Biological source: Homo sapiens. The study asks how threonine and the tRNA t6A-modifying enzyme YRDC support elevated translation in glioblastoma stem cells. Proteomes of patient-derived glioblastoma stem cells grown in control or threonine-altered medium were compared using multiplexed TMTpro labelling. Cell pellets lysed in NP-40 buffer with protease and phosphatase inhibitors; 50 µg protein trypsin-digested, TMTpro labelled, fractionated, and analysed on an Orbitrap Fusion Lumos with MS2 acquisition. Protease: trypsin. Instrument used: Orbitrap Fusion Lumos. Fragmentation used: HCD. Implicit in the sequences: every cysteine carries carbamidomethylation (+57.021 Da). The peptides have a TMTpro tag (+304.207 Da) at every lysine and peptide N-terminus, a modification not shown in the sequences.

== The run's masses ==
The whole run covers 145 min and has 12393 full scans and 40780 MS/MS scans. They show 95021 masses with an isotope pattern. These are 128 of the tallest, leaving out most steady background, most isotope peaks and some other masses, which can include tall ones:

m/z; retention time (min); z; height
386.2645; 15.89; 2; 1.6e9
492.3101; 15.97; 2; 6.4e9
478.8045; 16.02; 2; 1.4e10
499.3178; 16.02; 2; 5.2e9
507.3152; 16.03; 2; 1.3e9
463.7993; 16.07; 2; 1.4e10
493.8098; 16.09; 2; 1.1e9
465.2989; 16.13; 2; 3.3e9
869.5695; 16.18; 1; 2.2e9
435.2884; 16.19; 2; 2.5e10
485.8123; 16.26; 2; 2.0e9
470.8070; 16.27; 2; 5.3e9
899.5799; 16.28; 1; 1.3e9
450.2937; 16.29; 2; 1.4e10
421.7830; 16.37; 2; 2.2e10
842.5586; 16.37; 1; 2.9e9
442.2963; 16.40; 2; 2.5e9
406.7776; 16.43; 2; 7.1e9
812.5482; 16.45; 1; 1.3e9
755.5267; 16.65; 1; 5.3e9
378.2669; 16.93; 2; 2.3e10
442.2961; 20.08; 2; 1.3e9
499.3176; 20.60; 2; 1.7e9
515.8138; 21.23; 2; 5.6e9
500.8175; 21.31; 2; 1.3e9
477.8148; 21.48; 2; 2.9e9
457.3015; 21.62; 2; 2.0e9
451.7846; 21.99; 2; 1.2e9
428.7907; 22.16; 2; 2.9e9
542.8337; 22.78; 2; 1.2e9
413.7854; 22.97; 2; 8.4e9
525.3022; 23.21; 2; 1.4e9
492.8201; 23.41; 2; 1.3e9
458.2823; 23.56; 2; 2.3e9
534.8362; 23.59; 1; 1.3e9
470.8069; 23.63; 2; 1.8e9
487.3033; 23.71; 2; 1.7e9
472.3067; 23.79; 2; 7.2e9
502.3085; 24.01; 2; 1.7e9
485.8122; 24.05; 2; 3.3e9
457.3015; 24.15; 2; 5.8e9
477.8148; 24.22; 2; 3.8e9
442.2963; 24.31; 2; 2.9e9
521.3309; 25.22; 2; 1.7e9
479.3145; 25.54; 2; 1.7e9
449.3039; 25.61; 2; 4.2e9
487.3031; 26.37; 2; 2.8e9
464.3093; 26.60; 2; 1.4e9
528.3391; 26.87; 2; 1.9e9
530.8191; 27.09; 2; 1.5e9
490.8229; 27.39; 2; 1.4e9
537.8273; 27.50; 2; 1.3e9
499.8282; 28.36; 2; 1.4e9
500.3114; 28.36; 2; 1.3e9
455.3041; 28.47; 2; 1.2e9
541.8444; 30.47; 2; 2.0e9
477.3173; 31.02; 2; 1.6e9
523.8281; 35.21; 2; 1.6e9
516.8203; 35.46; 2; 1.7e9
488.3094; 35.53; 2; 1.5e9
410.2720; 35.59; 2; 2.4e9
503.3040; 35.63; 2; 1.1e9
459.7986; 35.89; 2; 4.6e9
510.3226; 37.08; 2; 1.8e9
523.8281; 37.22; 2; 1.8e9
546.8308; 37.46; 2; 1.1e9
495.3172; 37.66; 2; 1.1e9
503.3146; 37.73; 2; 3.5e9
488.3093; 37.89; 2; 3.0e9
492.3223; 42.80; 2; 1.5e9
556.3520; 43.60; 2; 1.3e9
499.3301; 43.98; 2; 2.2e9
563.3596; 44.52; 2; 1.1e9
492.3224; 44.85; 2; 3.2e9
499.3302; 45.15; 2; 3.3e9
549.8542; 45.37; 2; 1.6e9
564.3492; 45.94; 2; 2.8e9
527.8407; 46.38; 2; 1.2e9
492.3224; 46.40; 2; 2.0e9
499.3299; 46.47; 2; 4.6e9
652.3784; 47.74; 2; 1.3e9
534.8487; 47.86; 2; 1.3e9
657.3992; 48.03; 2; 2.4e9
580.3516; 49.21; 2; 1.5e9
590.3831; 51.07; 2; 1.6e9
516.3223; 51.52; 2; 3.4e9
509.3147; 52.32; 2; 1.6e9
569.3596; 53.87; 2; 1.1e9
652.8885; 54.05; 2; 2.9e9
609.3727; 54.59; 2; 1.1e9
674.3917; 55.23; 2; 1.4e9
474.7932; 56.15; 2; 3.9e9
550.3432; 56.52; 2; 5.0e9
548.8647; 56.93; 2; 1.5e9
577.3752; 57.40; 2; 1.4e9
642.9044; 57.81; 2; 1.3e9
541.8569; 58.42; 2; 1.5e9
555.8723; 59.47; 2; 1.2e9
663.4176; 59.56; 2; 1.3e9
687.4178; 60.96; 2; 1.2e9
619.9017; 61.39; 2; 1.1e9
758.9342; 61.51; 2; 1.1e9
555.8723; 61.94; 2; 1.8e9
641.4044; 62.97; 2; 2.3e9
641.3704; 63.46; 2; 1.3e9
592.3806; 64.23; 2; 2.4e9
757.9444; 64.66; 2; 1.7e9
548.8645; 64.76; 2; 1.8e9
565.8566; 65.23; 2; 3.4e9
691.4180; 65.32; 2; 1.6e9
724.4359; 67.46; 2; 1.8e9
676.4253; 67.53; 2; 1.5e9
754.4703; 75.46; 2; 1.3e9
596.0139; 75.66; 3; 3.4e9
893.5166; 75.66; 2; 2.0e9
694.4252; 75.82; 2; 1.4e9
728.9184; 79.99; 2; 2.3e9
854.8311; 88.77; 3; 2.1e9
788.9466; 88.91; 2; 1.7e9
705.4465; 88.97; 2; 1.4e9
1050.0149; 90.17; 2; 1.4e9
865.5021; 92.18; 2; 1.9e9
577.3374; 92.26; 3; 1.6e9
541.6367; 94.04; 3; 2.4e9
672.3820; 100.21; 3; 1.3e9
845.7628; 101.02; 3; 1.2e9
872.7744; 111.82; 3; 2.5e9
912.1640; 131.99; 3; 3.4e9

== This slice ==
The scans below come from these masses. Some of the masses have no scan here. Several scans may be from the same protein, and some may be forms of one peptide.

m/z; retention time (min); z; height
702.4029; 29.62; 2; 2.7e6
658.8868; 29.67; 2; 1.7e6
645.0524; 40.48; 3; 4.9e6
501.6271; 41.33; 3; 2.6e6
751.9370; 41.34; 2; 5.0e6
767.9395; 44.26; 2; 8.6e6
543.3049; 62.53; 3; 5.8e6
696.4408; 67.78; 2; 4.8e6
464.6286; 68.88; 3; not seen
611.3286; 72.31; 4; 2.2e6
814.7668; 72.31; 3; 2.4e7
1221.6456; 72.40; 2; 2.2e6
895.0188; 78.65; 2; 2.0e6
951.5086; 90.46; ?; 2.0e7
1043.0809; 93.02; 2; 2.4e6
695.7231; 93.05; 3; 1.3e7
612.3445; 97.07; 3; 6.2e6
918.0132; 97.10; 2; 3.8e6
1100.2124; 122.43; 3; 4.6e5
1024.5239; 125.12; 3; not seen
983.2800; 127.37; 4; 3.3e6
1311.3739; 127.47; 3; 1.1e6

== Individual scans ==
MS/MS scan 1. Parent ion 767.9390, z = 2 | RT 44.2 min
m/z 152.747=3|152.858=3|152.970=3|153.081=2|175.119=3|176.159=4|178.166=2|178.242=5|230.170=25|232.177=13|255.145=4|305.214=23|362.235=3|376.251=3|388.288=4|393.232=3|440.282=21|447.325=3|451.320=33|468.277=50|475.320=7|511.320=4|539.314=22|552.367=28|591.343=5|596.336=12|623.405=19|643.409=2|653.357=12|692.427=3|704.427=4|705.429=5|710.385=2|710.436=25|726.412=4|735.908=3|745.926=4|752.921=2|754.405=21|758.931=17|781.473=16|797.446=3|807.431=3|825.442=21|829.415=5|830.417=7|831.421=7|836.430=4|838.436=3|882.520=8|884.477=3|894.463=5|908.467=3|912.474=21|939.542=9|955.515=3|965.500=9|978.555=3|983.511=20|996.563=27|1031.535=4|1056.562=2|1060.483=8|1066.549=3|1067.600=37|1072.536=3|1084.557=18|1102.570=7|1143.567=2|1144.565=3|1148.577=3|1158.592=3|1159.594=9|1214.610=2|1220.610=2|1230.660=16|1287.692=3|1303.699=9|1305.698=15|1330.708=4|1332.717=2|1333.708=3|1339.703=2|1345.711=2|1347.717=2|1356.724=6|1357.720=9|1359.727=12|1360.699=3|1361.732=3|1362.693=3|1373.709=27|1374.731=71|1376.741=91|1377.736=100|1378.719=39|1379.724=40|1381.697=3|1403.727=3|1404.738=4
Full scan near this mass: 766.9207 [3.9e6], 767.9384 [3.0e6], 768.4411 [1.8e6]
Fragment ions: {"cleaved tag": 305.214, "a_1": 440.282, "y_1": 451.320, "b_1": 468.277, "a_2": 511.320, "b_2": 539.314, "y_2": 552.367, "b_3": 596.336, "y_3": 623.405, "b_4": 653.357, "y_4-H2O": 692.427, "y_4": 710.436, "a_5": 726.412, "b_5": 754.405, "precursor-H2O++": 758.931, "y_5": 781.473, "a_6": 797.446, "b_6-H2O": 807.431, "b_6": 825.442, "y_6": 882.520, "a_7": 884.477, "b_7-H2O": 894.463, "b_7": 912.474, "y_7": 939.542, "a_8": 955.515, "b_8-H2O": 965.500, "y_8-H2O": 978.555, "b_8": 983.511, "y_8": 996.563, "a_9": 1056.562, "b_9-H2O": 1066.549, "y_9": 1067.600, "b_9": 1084.557}
Matches: {"YAGGTASATK": "confident"}

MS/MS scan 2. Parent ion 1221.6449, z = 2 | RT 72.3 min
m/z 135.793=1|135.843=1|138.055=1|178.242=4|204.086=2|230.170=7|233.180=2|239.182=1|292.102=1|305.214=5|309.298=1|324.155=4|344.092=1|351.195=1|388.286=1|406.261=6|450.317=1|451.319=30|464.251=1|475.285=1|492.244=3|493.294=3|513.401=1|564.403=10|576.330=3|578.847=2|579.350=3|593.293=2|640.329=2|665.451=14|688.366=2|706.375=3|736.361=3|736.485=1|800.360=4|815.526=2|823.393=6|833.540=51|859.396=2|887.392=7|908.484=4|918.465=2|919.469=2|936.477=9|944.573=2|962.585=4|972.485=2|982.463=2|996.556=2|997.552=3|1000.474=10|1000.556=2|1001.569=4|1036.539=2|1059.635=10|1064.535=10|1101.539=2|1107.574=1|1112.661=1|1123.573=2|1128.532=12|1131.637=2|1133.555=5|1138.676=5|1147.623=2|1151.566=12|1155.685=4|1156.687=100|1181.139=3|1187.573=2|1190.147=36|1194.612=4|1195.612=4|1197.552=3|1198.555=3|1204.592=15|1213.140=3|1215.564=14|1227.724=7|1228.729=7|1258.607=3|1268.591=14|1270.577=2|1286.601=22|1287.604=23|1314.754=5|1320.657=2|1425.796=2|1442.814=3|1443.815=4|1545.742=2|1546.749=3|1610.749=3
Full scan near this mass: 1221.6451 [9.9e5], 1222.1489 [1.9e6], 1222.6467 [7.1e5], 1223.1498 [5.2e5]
Fragment ions: {"cleaved tag": 305.214, "int PPE": 324.155, "b_1": 406.261, "y_1": 451.319, "b_2-H2O": 475.285, "int PPEPA": 492.244, "b_2": 493.294, "y_2": 564.403, "b_3-CH4SO": 576.330, "y_8++": 578.847, "y_8++ isotope": 579.350, "int PPEPAT": 593.293, "b_3": 640.329, "y_3": 665.451, "b_4-CH4SO": 736.361, "y_4": 736.485, "b_4": 800.360, "y_5-H2O": 815.526, "b_5-CH4SO": 823.393, "y_5": 833.540, "a_5": 859.396, "b_5": 887.392, "b_6-CH4SO": 936.477, "y_6-H2O": 944.573, "y_6": 962.585, "a_6": 972.485, "b_6-H2O": 982.463, "b_6": 1000.474, "y_7": 1059.635, "b_7-CH4SO": 1064.535, "b_7": 1128.532, "y_8-H2O": 1138.676, "b_8-CH4SO": 1151.566, "y_8": 1156.687, "a_8": 1187.573, "b_8-H2O": 1197.552, "b_8-H2O isotope": 1198.555, "precursor-NH3++": 1213.140, "b_8": 1215.564, "y_9": 1227.724, "y_9 isotope": 1228.729, "a_9": 1258.607, "b_9-H2O": 1268.591, "b_9": 1286.601, "b_9 isotope": 1287.604, "y_10": 1314.754, "y_11-NH3": 1425.796, "y_11": 1442.814, "y_11 isotope": 1443.815, "b_12-CH4SO": 1545.742, "b_12-CH4SO isotope": 1546.749}
Matches: {"TSM[Oxidation]CSIQSAPPEPATLK": "confident"}

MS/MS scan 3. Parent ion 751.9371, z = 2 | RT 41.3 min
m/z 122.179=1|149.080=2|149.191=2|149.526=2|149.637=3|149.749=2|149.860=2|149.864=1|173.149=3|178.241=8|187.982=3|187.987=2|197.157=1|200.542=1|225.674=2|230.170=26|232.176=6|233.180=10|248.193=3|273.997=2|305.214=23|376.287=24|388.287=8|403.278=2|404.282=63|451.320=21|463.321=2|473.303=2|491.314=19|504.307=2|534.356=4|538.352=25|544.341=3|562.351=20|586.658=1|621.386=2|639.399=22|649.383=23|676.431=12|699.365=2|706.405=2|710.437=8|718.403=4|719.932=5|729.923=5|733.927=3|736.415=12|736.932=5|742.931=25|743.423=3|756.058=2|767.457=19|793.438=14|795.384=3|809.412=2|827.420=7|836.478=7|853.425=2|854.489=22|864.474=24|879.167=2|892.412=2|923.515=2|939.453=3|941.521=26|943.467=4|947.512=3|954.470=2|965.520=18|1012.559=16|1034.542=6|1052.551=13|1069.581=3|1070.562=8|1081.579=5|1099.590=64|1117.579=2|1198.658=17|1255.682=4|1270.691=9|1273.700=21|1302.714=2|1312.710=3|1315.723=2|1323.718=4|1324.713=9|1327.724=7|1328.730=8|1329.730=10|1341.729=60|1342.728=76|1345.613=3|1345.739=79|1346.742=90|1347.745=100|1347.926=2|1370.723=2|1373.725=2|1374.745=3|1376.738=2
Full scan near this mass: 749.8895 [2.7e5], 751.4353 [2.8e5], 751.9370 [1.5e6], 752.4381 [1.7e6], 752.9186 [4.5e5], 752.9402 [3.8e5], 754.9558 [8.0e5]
Fragment ions: {"cleaved tag": 305.214, "a_1": 376.287, "b_1": 404.282, "y_1": 451.320, "a_2": 463.321, "b_2-H2O": 473.303, "b_2": 491.314, "a_3": 534.356, "y_2": 538.352, "b_3-H2O": 544.341, "b_3": 562.351, "y_3-H2O": 621.386, "y_3": 639.399, "b_4": 649.383, "y_4": 710.437, "b_5-H2O": 718.403, "b_5": 736.415, "precursor-H2O++": 742.931, "precursor-NH3++": 743.423, "y_5": 767.457, "b_6": 793.438, "y_6-H2O": 836.478, "y_6": 854.489, "b_7": 864.474, "y_7-H2O": 923.515, "y_7": 941.521, "b_8-H2O": 947.512, "b_8": 965.520, "y_8": 1012.559, "b_9-H2O": 1034.542, "b_9": 1052.551, "y_9-H2O": 1081.579, "y_9": 1099.590}
Matches: {"VSASSGATSK": "confident"}

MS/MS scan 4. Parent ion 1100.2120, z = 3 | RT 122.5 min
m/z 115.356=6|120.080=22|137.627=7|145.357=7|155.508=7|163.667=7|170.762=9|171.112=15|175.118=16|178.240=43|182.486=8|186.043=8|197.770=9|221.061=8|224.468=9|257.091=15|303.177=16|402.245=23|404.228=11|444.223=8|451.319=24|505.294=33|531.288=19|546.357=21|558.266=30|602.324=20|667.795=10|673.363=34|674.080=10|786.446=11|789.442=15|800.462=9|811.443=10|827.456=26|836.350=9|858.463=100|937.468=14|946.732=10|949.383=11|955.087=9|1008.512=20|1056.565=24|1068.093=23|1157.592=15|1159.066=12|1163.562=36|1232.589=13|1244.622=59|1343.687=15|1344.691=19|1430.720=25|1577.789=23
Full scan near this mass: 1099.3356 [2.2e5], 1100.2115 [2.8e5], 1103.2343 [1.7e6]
Fragment ions: no assignments
Matches: unidentified

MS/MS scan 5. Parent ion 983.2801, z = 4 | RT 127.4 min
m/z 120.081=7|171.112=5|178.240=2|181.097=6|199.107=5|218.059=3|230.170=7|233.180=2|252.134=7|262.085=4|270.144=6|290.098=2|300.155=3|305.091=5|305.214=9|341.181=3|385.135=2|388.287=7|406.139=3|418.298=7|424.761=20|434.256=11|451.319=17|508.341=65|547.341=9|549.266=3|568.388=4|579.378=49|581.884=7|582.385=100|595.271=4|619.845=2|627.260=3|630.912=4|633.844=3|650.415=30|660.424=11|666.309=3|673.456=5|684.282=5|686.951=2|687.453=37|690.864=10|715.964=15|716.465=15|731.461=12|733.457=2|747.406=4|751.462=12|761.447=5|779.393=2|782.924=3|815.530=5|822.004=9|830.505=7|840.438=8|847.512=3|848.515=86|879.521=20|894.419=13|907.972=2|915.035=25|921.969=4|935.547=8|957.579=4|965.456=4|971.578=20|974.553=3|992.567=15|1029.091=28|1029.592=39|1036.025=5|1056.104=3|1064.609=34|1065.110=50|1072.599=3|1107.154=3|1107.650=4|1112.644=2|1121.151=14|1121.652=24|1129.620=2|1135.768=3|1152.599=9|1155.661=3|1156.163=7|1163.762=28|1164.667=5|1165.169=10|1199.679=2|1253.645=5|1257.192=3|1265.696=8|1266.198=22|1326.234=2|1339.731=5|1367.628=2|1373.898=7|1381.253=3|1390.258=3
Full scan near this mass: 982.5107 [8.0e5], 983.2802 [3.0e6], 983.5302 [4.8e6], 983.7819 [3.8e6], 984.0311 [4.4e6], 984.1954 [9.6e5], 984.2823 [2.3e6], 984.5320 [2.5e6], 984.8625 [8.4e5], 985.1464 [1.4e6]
Fragment ions: {"imm F": 120.081, "int IG": 171.112, "int PT-H2O": 181.097, "int PT": 199.107, "int CG": 218.059, "int PTA-H2O": 252.134, "int TC": 262.085, "int PTA": 270.144, "int SSD": 290.098, "int DAI": 300.155, "int CGS": 305.091, "cleaved tag": 305.214, "int PTAA": 341.181, "int GPDD": 385.135, "int TCGS": 406.139, "y_6++": 424.761, "b_1": 434.256, "y_1": 451.319, "y_2": 508.341, "b_2": 547.341, "y_3": 579.378, "b_5++": 582.385, "int PIGPDD": 595.271, "int PDDAID": 627.260, "b_6++": 630.912, "y_4": 650.415, "b_3": 660.424, "b_7++": 687.453, "b_8++": 715.964, "b_8++ isotope": 716.465, "b_4": 731.461, "y_5-H2O": 733.457, "y_5": 751.462, "b_10++": 822.004, "y_6-H2O": 830.505, "y_6": 848.515, "b_11++": 879.521, "b_12++": 915.035, "y_7": 935.547, "b_13++": 971.578, "y_8-H2O": 974.553, "y_8": 992.567, "b_14++": 1029.091, "b_14++ isotope": 1029.592, "b_15-NH3++": 1056.104, "b_15++": 1064.609, "b_15++ isotope": 1065.110, "b_16-NH3++": 1112.644, "b_16++": 1121.151, "b_16++ isotope": 1121.652, "a_5": 1135.768, "y_9": 1152.599, "b_17-H2O++": 1155.661, "b_17-NH3++": 1156.163, "b_5": 1163.762, "b_17++": 1164.667, "b_17++ isotope": 1165.169, "b_18-NH3++": 1199.679, "y_10": 1253.645, "b_19-NH3++": 1257.192, "b_19++": 1265.696, "b_19++ isotope": 1266.198, "b_7": 1373.898, "b_21-NH3++": 1381.253}
Matches: {"ELLAKPIGPDDAIDALSSDFTCGSPTAAGK": "confident"}

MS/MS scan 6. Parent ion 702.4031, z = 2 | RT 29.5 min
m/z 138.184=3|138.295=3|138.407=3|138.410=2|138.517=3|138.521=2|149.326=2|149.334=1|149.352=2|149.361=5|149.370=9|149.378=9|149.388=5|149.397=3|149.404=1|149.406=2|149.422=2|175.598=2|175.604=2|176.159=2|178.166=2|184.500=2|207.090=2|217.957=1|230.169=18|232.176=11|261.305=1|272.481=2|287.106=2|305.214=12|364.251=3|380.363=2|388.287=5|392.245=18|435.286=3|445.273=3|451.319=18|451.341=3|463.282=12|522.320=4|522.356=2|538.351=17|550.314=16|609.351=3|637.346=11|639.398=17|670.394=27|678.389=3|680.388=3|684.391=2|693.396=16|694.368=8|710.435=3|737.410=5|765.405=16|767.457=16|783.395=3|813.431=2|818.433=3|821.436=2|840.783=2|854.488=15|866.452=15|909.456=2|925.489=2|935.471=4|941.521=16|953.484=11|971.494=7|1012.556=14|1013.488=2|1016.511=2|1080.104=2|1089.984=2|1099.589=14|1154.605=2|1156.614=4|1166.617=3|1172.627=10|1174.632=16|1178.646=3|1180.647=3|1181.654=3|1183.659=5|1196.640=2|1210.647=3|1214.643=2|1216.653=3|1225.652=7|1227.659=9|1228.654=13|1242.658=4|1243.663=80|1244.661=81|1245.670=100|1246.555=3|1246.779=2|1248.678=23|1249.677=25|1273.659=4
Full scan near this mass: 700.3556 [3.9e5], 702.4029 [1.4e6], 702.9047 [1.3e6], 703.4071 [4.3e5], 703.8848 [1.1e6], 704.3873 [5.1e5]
Against scan 3, the neutral mass is about 99.07 Da lighter. Recurring here: that scan's y_1, y_2, y_3, y_4, y_5, y_6, y_7 and y_8. Shifted by that mass: that scan's b_2 to 392.245 (b_1 here), b_3 to 463.282 (b_2 here), b_4 to 550.314 (b_3 here), b_5 to 637.346 (b_4 here), b_6 to 694.368 (b_5 here).
Fragment ions: {"cleaved tag": 305.214, "a_1": 364.251, "b_1": 392.245, "a_2": 435.286, "b_2-H2O": 445.273, "y_1": 451.319, "b_2": 463.282, "a_3": 522.320, "y_2": 538.351, "b_3": 550.314, "a_4": 609.351, "b_4": 637.346, "y_3": 639.398, "precursor-H2O++": 693.396, "b_5": 694.368, "y_4": 710.435, "a_6": 737.410, "b_6": 765.405, "y_5": 767.457, "y_6": 854.488, "b_7": 866.452, "a_8": 925.489, "b_8-H2O": 935.471, "y_7": 941.521, "b_8": 953.484, "y_8": 1012.556}
Matches: {"SASSGATSK": "confident"}

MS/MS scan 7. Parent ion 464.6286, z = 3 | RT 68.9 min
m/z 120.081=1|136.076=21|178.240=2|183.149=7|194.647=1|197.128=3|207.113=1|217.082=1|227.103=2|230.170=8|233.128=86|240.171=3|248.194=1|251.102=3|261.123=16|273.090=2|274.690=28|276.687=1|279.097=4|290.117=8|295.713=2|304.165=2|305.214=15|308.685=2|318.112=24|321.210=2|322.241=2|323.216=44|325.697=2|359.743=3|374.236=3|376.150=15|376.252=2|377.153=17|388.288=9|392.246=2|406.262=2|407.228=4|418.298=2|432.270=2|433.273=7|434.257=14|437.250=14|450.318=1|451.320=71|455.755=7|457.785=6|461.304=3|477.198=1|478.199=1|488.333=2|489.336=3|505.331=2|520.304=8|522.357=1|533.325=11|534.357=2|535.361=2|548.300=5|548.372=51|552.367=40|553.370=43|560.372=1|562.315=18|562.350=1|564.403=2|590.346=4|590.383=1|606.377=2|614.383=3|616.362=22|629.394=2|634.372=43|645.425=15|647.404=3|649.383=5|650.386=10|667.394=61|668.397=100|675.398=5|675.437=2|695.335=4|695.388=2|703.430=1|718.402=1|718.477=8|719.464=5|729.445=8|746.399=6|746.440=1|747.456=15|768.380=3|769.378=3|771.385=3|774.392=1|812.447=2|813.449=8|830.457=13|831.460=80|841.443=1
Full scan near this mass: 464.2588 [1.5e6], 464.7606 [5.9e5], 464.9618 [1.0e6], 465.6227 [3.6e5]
Fragment ions: {"y_2++": 274.690, "cleaved tag": 305.214, "y_3++": 323.216, "a_1": 406.262, "b_1": 434.257, "y_1": 451.320, "a_2": 505.331, "b_2": 533.325, "y_2": 548.372, "a_3": 606.377, "b_3-H2O": 616.362, "b_3": 634.372, "y_3": 645.425, "a_4": 719.464, "b_4-H2O": 729.445, "b_4": 747.456}
Matches: {"EVTIPPK": "confident"}

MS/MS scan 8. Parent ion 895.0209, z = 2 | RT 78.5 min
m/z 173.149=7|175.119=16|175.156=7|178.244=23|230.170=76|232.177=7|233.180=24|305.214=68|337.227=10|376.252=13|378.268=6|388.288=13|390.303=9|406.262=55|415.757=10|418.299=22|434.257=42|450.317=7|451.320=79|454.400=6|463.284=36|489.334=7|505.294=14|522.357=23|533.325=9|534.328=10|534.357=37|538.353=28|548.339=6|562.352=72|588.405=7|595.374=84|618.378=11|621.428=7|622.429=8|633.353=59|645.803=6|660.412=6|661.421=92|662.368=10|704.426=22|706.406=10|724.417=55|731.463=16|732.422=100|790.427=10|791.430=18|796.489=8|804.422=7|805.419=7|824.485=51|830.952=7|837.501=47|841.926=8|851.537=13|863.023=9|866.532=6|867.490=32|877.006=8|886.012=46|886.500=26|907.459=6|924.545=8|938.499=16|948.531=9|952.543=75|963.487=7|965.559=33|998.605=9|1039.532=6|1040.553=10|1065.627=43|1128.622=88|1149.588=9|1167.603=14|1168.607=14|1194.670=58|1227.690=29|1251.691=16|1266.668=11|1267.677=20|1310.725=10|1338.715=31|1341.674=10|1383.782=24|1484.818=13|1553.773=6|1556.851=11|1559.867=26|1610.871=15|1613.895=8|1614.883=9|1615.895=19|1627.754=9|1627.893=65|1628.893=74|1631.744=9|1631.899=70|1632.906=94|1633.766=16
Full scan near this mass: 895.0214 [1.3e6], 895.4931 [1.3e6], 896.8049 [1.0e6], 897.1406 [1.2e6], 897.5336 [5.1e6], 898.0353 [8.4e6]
Fragment ions: {"cleaved tag": 305.214, "a_1": 378.268, "b_1": 406.262, "y_1": 451.320, "b_2": 463.284, "a_3": 534.357, "y_2": 538.353, "b_3": 562.352, "y_3": 595.374, "b_4": 661.421, "y_4-H2O": 706.406, "y_4": 724.417, "a_5": 796.489, "b_5": 824.485, "y_5": 837.501, "precursor-H2O++": 886.012, "precursor-NH3++": 886.500, "a_6": 924.545, "y_6-NH3": 948.531, "b_6": 952.543, "y_6": 965.559, "b_7": 1065.627, "y_7": 1128.622, "b_8": 1194.670, "y_8": 1227.690, "b_9": 1251.691, "a_10": 1310.725, "b_10": 1338.715, "y_10": 1383.782}
Matches: {"TGVVYQIEGSK": "confident"}

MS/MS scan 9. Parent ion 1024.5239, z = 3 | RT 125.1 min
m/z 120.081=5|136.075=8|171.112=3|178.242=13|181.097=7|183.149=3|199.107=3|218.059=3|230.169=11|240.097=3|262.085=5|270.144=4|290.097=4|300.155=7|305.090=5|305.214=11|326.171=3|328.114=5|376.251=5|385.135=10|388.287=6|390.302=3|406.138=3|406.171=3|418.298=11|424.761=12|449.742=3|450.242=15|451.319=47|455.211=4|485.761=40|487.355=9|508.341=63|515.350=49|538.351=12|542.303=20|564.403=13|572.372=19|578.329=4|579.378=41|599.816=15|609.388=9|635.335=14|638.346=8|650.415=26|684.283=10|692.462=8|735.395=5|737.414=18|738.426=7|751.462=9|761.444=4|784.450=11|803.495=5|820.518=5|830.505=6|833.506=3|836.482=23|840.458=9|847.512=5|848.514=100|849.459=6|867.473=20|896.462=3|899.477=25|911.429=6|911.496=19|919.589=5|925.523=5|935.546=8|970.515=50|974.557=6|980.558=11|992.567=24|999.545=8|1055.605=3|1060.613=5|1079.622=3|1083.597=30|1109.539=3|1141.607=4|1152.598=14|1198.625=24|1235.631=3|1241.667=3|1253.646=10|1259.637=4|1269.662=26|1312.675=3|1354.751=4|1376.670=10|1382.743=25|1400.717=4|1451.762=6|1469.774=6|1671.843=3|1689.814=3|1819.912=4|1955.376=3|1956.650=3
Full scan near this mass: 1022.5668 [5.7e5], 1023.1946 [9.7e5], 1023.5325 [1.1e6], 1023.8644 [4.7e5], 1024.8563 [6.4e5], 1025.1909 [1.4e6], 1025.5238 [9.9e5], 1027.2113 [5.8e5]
Relative to scan 5, the neutral mass is about 858.54 Da lighter. Recurring here: scan 5's y_4, y_5, y_6, y_6++, y_7, y_8, y_9 and y_10. Moved by the same mass: that scan's b_7 to 515.350 (b_2 here).
Fragment ions: {"imm F": 120.081, "int IG": 171.112, "int PT-H2O": 181.097, "int PT": 199.107, "int CG": 218.059, "int TC": 262.085, "int PTA": 270.144, "int SSD": 290.097, "int DAI": 300.155, "int CGS": 305.090, "cleaved tag": 305.214, "int PDD": 328.114, "int GPDD": 385.135, "int TCGS": 406.138, "y_6++": 424.761, "y_1": 451.319, "a_2": 487.355, "y_2": 508.341, "b_2": 515.350, "b_3": 572.372, "y_3": 579.378, "y_4": 650.415, "y_5": 751.462, "b_5": 784.450, "y_6-H2O": 830.505, "y_6": 848.514, "b_6": 899.477, "y_7": 935.546, "b_7": 970.515, "y_8-H2O": 974.557, "y_8": 992.567, "a_8": 1055.605, "b_8": 1083.597, "y_9": 1152.598, "b_9": 1198.625, "y_10-H2O": 1235.631, "a_10": 1241.667, "y_10": 1253.646, "b_10": 1269.662, "a_11": 1354.751, "b_11": 1382.743, "y_11": 1400.717, "b_12-H2O": 1451.762, "b_12": 1469.774, "b_14": 1671.843, "y_14": 1689.814}
Matches: {"PIGPDDAIDALSSDFTCGSPTAAGK": "confident"}

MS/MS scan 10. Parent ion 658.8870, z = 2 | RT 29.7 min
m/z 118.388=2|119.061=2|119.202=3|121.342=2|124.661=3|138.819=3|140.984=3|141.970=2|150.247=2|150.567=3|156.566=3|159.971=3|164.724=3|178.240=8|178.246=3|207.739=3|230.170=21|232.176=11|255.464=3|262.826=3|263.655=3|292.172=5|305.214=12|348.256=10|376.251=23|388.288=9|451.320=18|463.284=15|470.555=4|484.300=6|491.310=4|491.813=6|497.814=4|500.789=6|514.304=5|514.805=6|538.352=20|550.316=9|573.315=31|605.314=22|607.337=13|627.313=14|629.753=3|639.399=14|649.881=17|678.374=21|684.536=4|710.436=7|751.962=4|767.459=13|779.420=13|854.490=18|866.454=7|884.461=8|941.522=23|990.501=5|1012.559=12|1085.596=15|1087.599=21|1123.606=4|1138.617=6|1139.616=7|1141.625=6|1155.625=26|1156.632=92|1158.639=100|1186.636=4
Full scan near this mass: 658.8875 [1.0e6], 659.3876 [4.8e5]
Relative to scan 6, this peptide measures about 87.03 Da lighter. Shared peaks include scan 6's y_1, y_2, y_3, y_4, y_5, y_6 and y_7. Moved by the same mass: scan 6's b_2 to 376.251 (b_1 here), b_3 to 463.284 (b_2 here), b_4 to 550.316 (b_3 here), b_5 to 607.337 (b_4 here), b_6 to 678.374 (b_5 here).
Fragment ions: {"cleaved tag": 305.214, "a_1": 348.256, "b_1": 376.251, "y_1": 451.320, "b_2": 463.284, "y_2": 538.352, "b_3": 550.316, "b_4": 607.337, "y_3": 639.399, "precursor-H2O++": 649.881, "b_5": 678.374, "y_4": 710.436, "y_5": 767.459, "b_6": 779.420, "y_6": 854.490, "b_7": 866.454, "y_7": 941.522}
Matches: {"ASSGATSK": "confident"}

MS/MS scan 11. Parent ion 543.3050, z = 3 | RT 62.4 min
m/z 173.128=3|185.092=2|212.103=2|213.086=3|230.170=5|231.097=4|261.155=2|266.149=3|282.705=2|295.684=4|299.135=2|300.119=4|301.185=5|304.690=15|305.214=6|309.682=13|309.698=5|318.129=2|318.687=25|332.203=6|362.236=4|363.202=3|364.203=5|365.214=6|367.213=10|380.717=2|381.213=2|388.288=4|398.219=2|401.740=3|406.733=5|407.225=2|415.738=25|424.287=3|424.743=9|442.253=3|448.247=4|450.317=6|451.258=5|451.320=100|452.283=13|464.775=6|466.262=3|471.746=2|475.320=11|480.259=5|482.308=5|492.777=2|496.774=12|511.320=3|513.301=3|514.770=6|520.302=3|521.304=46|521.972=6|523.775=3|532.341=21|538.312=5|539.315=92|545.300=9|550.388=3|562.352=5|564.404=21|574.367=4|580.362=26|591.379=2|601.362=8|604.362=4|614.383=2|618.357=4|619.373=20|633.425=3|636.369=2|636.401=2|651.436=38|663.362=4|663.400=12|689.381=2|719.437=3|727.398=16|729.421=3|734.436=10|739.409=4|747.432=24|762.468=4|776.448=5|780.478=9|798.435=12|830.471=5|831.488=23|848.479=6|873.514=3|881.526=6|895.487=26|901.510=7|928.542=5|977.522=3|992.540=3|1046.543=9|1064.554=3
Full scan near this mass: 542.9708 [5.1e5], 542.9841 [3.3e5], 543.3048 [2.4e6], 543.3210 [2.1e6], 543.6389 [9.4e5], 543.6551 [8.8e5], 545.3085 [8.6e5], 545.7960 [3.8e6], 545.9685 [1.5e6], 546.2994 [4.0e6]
Fragment ions: {"int SP": 185.092, "int PPA": 266.149, "cleaved tag": 305.214, "y_3-CH4SO++": 332.203, "int PPPA": 363.202, "y_3++": 364.203, "a_1": 424.287, "y_5++": 448.247, "y_1": 451.320, "b_1": 452.283, "y_6-CH4SO++": 464.775, "y_6++": 496.774, "a_2": 511.320, "y_7-CH4SO++": 513.301, "b_2-H2O": 521.304, "precursor-CH4SO+++": 521.972, "b_2": 539.315, "y_7++": 545.300, "y_2-H2O": 562.352, "y_2": 580.362, "b_3-H2O": 618.357, "b_3": 636.369, "y_3-CH4SO": 663.400, "y_3": 727.398, "y_4-CH4SO": 734.436, "y_4": 798.435, "b_5": 830.471, "y_5-CH4SO": 831.488, "a_6": 873.514, "y_5": 895.487, "b_6": 901.510, "y_6-CH4SO": 928.542, "y_6": 992.540}
Matches: {"FSPPPAM[Oxidation]EK": "confident"}

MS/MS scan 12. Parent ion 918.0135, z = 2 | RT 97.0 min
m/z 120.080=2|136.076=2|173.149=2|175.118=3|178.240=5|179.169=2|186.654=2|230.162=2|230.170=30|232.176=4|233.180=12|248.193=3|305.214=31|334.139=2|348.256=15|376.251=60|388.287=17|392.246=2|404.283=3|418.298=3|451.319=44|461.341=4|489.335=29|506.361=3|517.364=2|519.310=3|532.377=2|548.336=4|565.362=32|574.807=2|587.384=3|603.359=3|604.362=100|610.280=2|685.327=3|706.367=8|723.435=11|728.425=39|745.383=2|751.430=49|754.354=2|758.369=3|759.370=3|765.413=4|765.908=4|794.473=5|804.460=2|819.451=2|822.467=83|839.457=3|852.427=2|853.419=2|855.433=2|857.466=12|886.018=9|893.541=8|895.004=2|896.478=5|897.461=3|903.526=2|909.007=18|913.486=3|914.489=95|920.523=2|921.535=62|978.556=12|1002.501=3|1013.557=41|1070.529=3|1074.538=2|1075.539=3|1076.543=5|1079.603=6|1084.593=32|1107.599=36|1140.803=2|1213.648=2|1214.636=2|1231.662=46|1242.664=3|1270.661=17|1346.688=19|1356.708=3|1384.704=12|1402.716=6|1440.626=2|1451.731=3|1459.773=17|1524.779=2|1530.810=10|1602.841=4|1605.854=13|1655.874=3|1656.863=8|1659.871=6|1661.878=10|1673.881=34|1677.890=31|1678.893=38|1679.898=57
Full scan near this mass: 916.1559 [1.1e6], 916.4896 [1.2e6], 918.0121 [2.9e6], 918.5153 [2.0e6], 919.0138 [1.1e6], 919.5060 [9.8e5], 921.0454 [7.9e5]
Fragment ions: {"imm F": 120.080, "imm Y": 136.076, "cleaved tag": 305.214, "int DFA": 334.139, "a_1": 348.256, "b_1": 376.251, "y_1": 451.319, "a_2": 461.341, "b_2": 489.335, "y_2-NH3": 548.336, "y_2": 565.362, "b_3": 604.362, "a_4": 723.435, "y_3": 728.425, "b_4": 751.430, "a_5": 794.473, "b_5-H2O": 804.460, "b_5": 822.467, "y_4-H2O": 839.457, "y_4": 857.466, "a_6": 893.541, "y_5-H2O": 896.478, "y_5-NH3": 897.461, "b_6-H2O": 903.526, "precursor-H2O++": 909.007, "y_5": 914.489, "b_6": 921.535, "b_7": 978.556, "y_6": 1013.557, "a_8": 1079.603, "y_7": 1084.593, "b_8": 1107.599, "y_8-H2O": 1213.648, "y_8-NH3": 1214.636, "y_8": 1231.662, "a_9": 1242.664, "b_9": 1270.661, "y_9": 1346.688, "a_10": 1356.708, "b_10": 1384.704, "y_10": 1459.773}
Matches: {"ALDFAVGEYNK": "confident"}

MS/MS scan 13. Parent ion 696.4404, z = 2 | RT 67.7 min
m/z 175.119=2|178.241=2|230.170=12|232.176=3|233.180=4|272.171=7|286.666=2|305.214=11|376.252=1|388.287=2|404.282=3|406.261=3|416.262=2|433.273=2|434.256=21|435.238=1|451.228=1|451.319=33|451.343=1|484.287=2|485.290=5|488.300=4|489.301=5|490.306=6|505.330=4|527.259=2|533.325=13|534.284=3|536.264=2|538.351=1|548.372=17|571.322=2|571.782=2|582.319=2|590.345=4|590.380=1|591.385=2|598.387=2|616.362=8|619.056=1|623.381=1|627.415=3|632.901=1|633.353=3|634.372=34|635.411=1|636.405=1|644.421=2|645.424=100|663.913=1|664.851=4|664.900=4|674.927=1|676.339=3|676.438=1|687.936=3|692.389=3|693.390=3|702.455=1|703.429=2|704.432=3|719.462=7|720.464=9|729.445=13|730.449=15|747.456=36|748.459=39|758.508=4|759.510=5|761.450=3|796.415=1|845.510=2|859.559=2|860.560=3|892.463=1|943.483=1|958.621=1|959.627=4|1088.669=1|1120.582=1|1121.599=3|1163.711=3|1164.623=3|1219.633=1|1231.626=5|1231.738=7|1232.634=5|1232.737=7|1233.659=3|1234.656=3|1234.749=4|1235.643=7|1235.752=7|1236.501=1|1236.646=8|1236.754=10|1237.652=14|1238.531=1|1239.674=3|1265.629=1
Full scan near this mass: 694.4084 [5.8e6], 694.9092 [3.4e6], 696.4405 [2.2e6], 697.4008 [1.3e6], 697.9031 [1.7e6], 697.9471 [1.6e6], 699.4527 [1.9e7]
Same neutral mass as scan 7, at another charge. Recurring here: scan 7's b_1, b_2, b_3, b_4, y_1, y_2 and y_3.
Fragment ions: {"cleaved tag": 305.214, "a_1": 406.261, "b_1": 434.256, "y_1": 451.319, "a_2": 505.330, "b_2": 533.325, "y_2": 548.372, "b_3-H2O": 616.362, "y_3-H2O": 627.415, "b_3": 634.372, "y_3": 645.424, "a_4": 719.462, "b_4-H2O": 729.445, "b_4": 747.456, "y_4": 758.508, "y_5": 859.559, "y_6": 958.621}
Matches: {"EVTIPPK": "confident"}

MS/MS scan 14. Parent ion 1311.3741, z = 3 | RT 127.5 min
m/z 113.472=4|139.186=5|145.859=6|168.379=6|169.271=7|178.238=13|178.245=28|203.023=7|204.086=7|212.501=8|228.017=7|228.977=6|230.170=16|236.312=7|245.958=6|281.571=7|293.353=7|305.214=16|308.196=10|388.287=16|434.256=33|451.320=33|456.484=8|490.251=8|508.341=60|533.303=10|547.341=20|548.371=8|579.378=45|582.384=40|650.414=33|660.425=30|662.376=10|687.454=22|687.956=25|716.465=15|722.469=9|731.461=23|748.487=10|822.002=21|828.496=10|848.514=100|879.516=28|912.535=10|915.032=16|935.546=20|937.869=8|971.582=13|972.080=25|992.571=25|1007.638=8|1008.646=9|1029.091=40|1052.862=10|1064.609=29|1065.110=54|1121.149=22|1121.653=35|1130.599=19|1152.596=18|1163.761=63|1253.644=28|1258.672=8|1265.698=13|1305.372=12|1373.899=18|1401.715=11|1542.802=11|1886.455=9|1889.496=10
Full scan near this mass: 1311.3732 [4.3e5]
Fragment ions: {"cleaved tag": 305.214, "b_1": 434.256, "y_1": 451.320, "y_2": 508.341, "b_2": 547.341, "y_3": 579.378, "b_5++": 582.384, "y_4": 650.414, "b_3": 660.425, "b_7++": 687.454, "b_7++ isotope": 687.956, "b_4": 731.461, "b_10++": 822.002, "y_6": 848.514, "b_11++": 879.516, "b_12++": 915.032, "y_7": 935.546, "b_13++": 971.582, "b_13++ isotope": 972.080, "y_8": 992.571, "b_14++": 1029.091, "b_15++": 1064.609, "b_15++ isotope": 1065.110, "b_16++": 1121.149, "b_16++ isotope": 1121.653, "y_9": 1152.596, "b_5": 1163.761, "y_10": 1253.644, "b_19++": 1265.698, "b_7": 1373.899}
Matches: {"ELLAKPIGPDDAIDALSSDFTCGSPTAAGK picked at isotope +2": "confident"}

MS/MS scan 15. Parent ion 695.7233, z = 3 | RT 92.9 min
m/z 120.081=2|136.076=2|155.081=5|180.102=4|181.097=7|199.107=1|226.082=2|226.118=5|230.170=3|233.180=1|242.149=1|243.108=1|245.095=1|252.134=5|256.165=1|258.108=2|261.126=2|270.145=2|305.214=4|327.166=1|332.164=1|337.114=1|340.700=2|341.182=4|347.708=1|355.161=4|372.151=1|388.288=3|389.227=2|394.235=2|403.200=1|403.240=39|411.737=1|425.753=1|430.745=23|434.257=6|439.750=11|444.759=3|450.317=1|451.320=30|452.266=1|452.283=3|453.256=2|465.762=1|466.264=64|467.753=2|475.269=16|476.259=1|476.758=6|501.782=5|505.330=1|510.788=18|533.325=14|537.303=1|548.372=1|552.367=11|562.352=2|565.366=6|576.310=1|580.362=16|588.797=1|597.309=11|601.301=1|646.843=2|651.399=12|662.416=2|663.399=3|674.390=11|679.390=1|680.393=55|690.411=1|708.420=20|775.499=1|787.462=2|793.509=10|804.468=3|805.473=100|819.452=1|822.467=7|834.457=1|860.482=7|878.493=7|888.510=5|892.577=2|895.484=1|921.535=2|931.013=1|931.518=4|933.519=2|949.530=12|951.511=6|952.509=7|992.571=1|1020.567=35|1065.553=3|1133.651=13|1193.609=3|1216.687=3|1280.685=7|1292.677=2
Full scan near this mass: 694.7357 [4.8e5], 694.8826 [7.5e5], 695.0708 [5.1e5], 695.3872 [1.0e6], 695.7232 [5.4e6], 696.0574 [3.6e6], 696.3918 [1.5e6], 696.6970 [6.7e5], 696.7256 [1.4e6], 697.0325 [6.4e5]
Fragment ions: {"imm F": 120.081, "int PG": 155.081, "int PT-H2O": 181.097, "int PT": 199.107, "int PGA": 226.118, "int M[Oxidation]P": 245.095, "int PTA-H2O": 252.134, "int AAL": 256.165, "int GAE": 258.108, "int LM[Oxidation]": 261.126, "int PTA": 270.145, "cleaved tag": 305.214, "int ALM[Oxidation]": 332.164, "int PTAA": 341.182, "int PGAE": 355.161, "y_5-H2O++": 394.235, "int AALM[Oxidation]": 403.200, "y_5++": 403.240, "b_1": 434.257, "y_6-CH4SO++": 444.759, "y_1": 451.320, "y_6-H2O++": 467.753, "y_6++": 476.758, "a_2": 505.330, "b_2": 533.325, "y_2-H2O": 562.352, "y_2": 580.362, "int PTAALM[Oxidation]": 601.301, "y_3": 651.399, "precursor-CH4SO+++": 674.390, "b_3": 680.393, "y_4-H2O": 690.411, "y_4": 708.420, "y_5-H2O": 787.462, "y_5": 805.473, "b_5-H2O": 860.482, "b_5": 878.493, "y_6-CH4SO": 888.510, "a_6": 921.535, "b_6-H2O": 931.518, "b_6": 949.530, "y_6": 952.509, "a_7": 992.571, "b_7": 1020.567, "b_8": 1133.651, "b_9-CH4SO": 1216.687, "b_9": 1280.685}
Matches: {"EVFPTAALM[Oxidation]PGAEK": "confident"}

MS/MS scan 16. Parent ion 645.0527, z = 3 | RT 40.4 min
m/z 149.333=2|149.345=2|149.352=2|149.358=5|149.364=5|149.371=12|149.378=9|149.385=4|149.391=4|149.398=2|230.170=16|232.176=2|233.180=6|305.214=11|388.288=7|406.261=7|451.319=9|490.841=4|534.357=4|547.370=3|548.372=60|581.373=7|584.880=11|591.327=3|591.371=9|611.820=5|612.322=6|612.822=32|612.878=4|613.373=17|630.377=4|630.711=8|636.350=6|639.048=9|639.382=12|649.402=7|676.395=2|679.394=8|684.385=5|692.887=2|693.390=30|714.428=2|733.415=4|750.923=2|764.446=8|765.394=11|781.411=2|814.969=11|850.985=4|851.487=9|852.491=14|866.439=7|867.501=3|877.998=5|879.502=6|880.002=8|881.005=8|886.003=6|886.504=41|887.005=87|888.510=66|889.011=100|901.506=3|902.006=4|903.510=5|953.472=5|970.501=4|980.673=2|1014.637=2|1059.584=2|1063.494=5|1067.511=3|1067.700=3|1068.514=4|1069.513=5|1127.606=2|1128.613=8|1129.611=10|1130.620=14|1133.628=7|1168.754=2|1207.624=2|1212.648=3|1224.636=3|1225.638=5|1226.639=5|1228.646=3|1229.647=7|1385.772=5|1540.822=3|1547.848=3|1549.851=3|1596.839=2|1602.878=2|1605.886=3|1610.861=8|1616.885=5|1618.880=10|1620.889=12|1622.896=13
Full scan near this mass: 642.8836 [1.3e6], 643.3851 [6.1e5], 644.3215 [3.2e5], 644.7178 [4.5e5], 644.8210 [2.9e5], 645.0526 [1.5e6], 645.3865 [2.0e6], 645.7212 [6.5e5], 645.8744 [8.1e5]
Fragment ions: {"cleaved tag": 305.214, "b_1": 406.261, "y_1": 451.319, "y_3++": 490.841, "y_4++": 534.357, "y_2": 548.372, "y_5++": 584.880, "b_3": 636.350, "precursor-H2O+++": 639.048, "precursor-H2O+++ isotope": 639.382, "y_6++": 649.402, "b_7-H2O++": 684.385, "b_7++": 693.390, "y_8++": 764.446, "b_4": 765.394, "b_5": 866.439, "b_6": 953.472, "y_3": 980.673, "y_4": 1067.700, "y_5": 1168.754, "b_7": 1385.772}
Matches: {"TTEETSKPK": "confident"}

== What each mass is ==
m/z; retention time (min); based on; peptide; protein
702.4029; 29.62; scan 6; SASSGATSK; CAST
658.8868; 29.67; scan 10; ASSGATSK; CAST
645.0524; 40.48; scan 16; TTEETSKPK; CAST (or a close relative)
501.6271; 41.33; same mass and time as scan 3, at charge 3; VSASSGATSK; CAST
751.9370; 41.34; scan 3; VSASSGATSK; CAST
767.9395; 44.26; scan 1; YAGGTASATK; CAST
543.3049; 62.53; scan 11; FSPPPAM[Oxidation]EK; PUDP
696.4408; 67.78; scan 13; EVTIPPK; CAST (or a close relative)
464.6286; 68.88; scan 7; EVTIPPK; CAST (or a close relative)
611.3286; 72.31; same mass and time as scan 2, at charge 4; TSM[Oxidation]CSIQSAPPEPATLK; CAST (or a close relative)
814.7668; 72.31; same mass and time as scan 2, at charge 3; TSM[Oxidation]CSIQSAPPEPATLK; CAST (or a close relative)
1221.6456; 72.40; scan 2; TSM[Oxidation]CSIQSAPPEPATLK; CAST (or a close relative)
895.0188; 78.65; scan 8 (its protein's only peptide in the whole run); TGVVYQIEGSK; CANT1 (rests on one peptide)
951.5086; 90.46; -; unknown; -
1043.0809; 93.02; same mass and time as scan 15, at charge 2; EVFPTAALM[Oxidation]PGAEK; PUDP
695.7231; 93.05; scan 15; EVFPTAALM[Oxidation]PGAEK; PUDP
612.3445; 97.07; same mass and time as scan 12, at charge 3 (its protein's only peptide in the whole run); ALDFAVGEYNK; CST3 (rests on one peptide)
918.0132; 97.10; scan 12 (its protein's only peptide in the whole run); ALDFAVGEYNK; CST3 (rests on one peptide)
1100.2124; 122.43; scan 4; unknown; -
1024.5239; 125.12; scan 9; PIGPDDAIDALSSDFTCGSPTAAGK; CAST (or a close relative)
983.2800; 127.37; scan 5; ELLAKPIGPDDAIDALSSDFTCGSPTAAGK; CAST (or a close relative)
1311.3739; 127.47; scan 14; ELLAKPIGPDDAIDALSSDFTCGSPTAAGK picked at isotope +2; CAST (or a close relative)

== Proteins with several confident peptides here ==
- Scans 1, 2, 3, 5, 6, 7, 9, 10, 13, 14 and 16: 9 peptides of Isoform 5 of Calpastatin (CAST, P20810-5). These scans cover residues 61-80, 259-265, 268-297, 458-474 and 746-754 of its 756 residues. 5 of the peptides could also come from a close relative.
- Scans 11 and 15: 2 peptides of Pseudouridine-5'-phosphatase (PUDP, Q08623). These scans cover residues 84-97 and 162-170 of its 228 residues.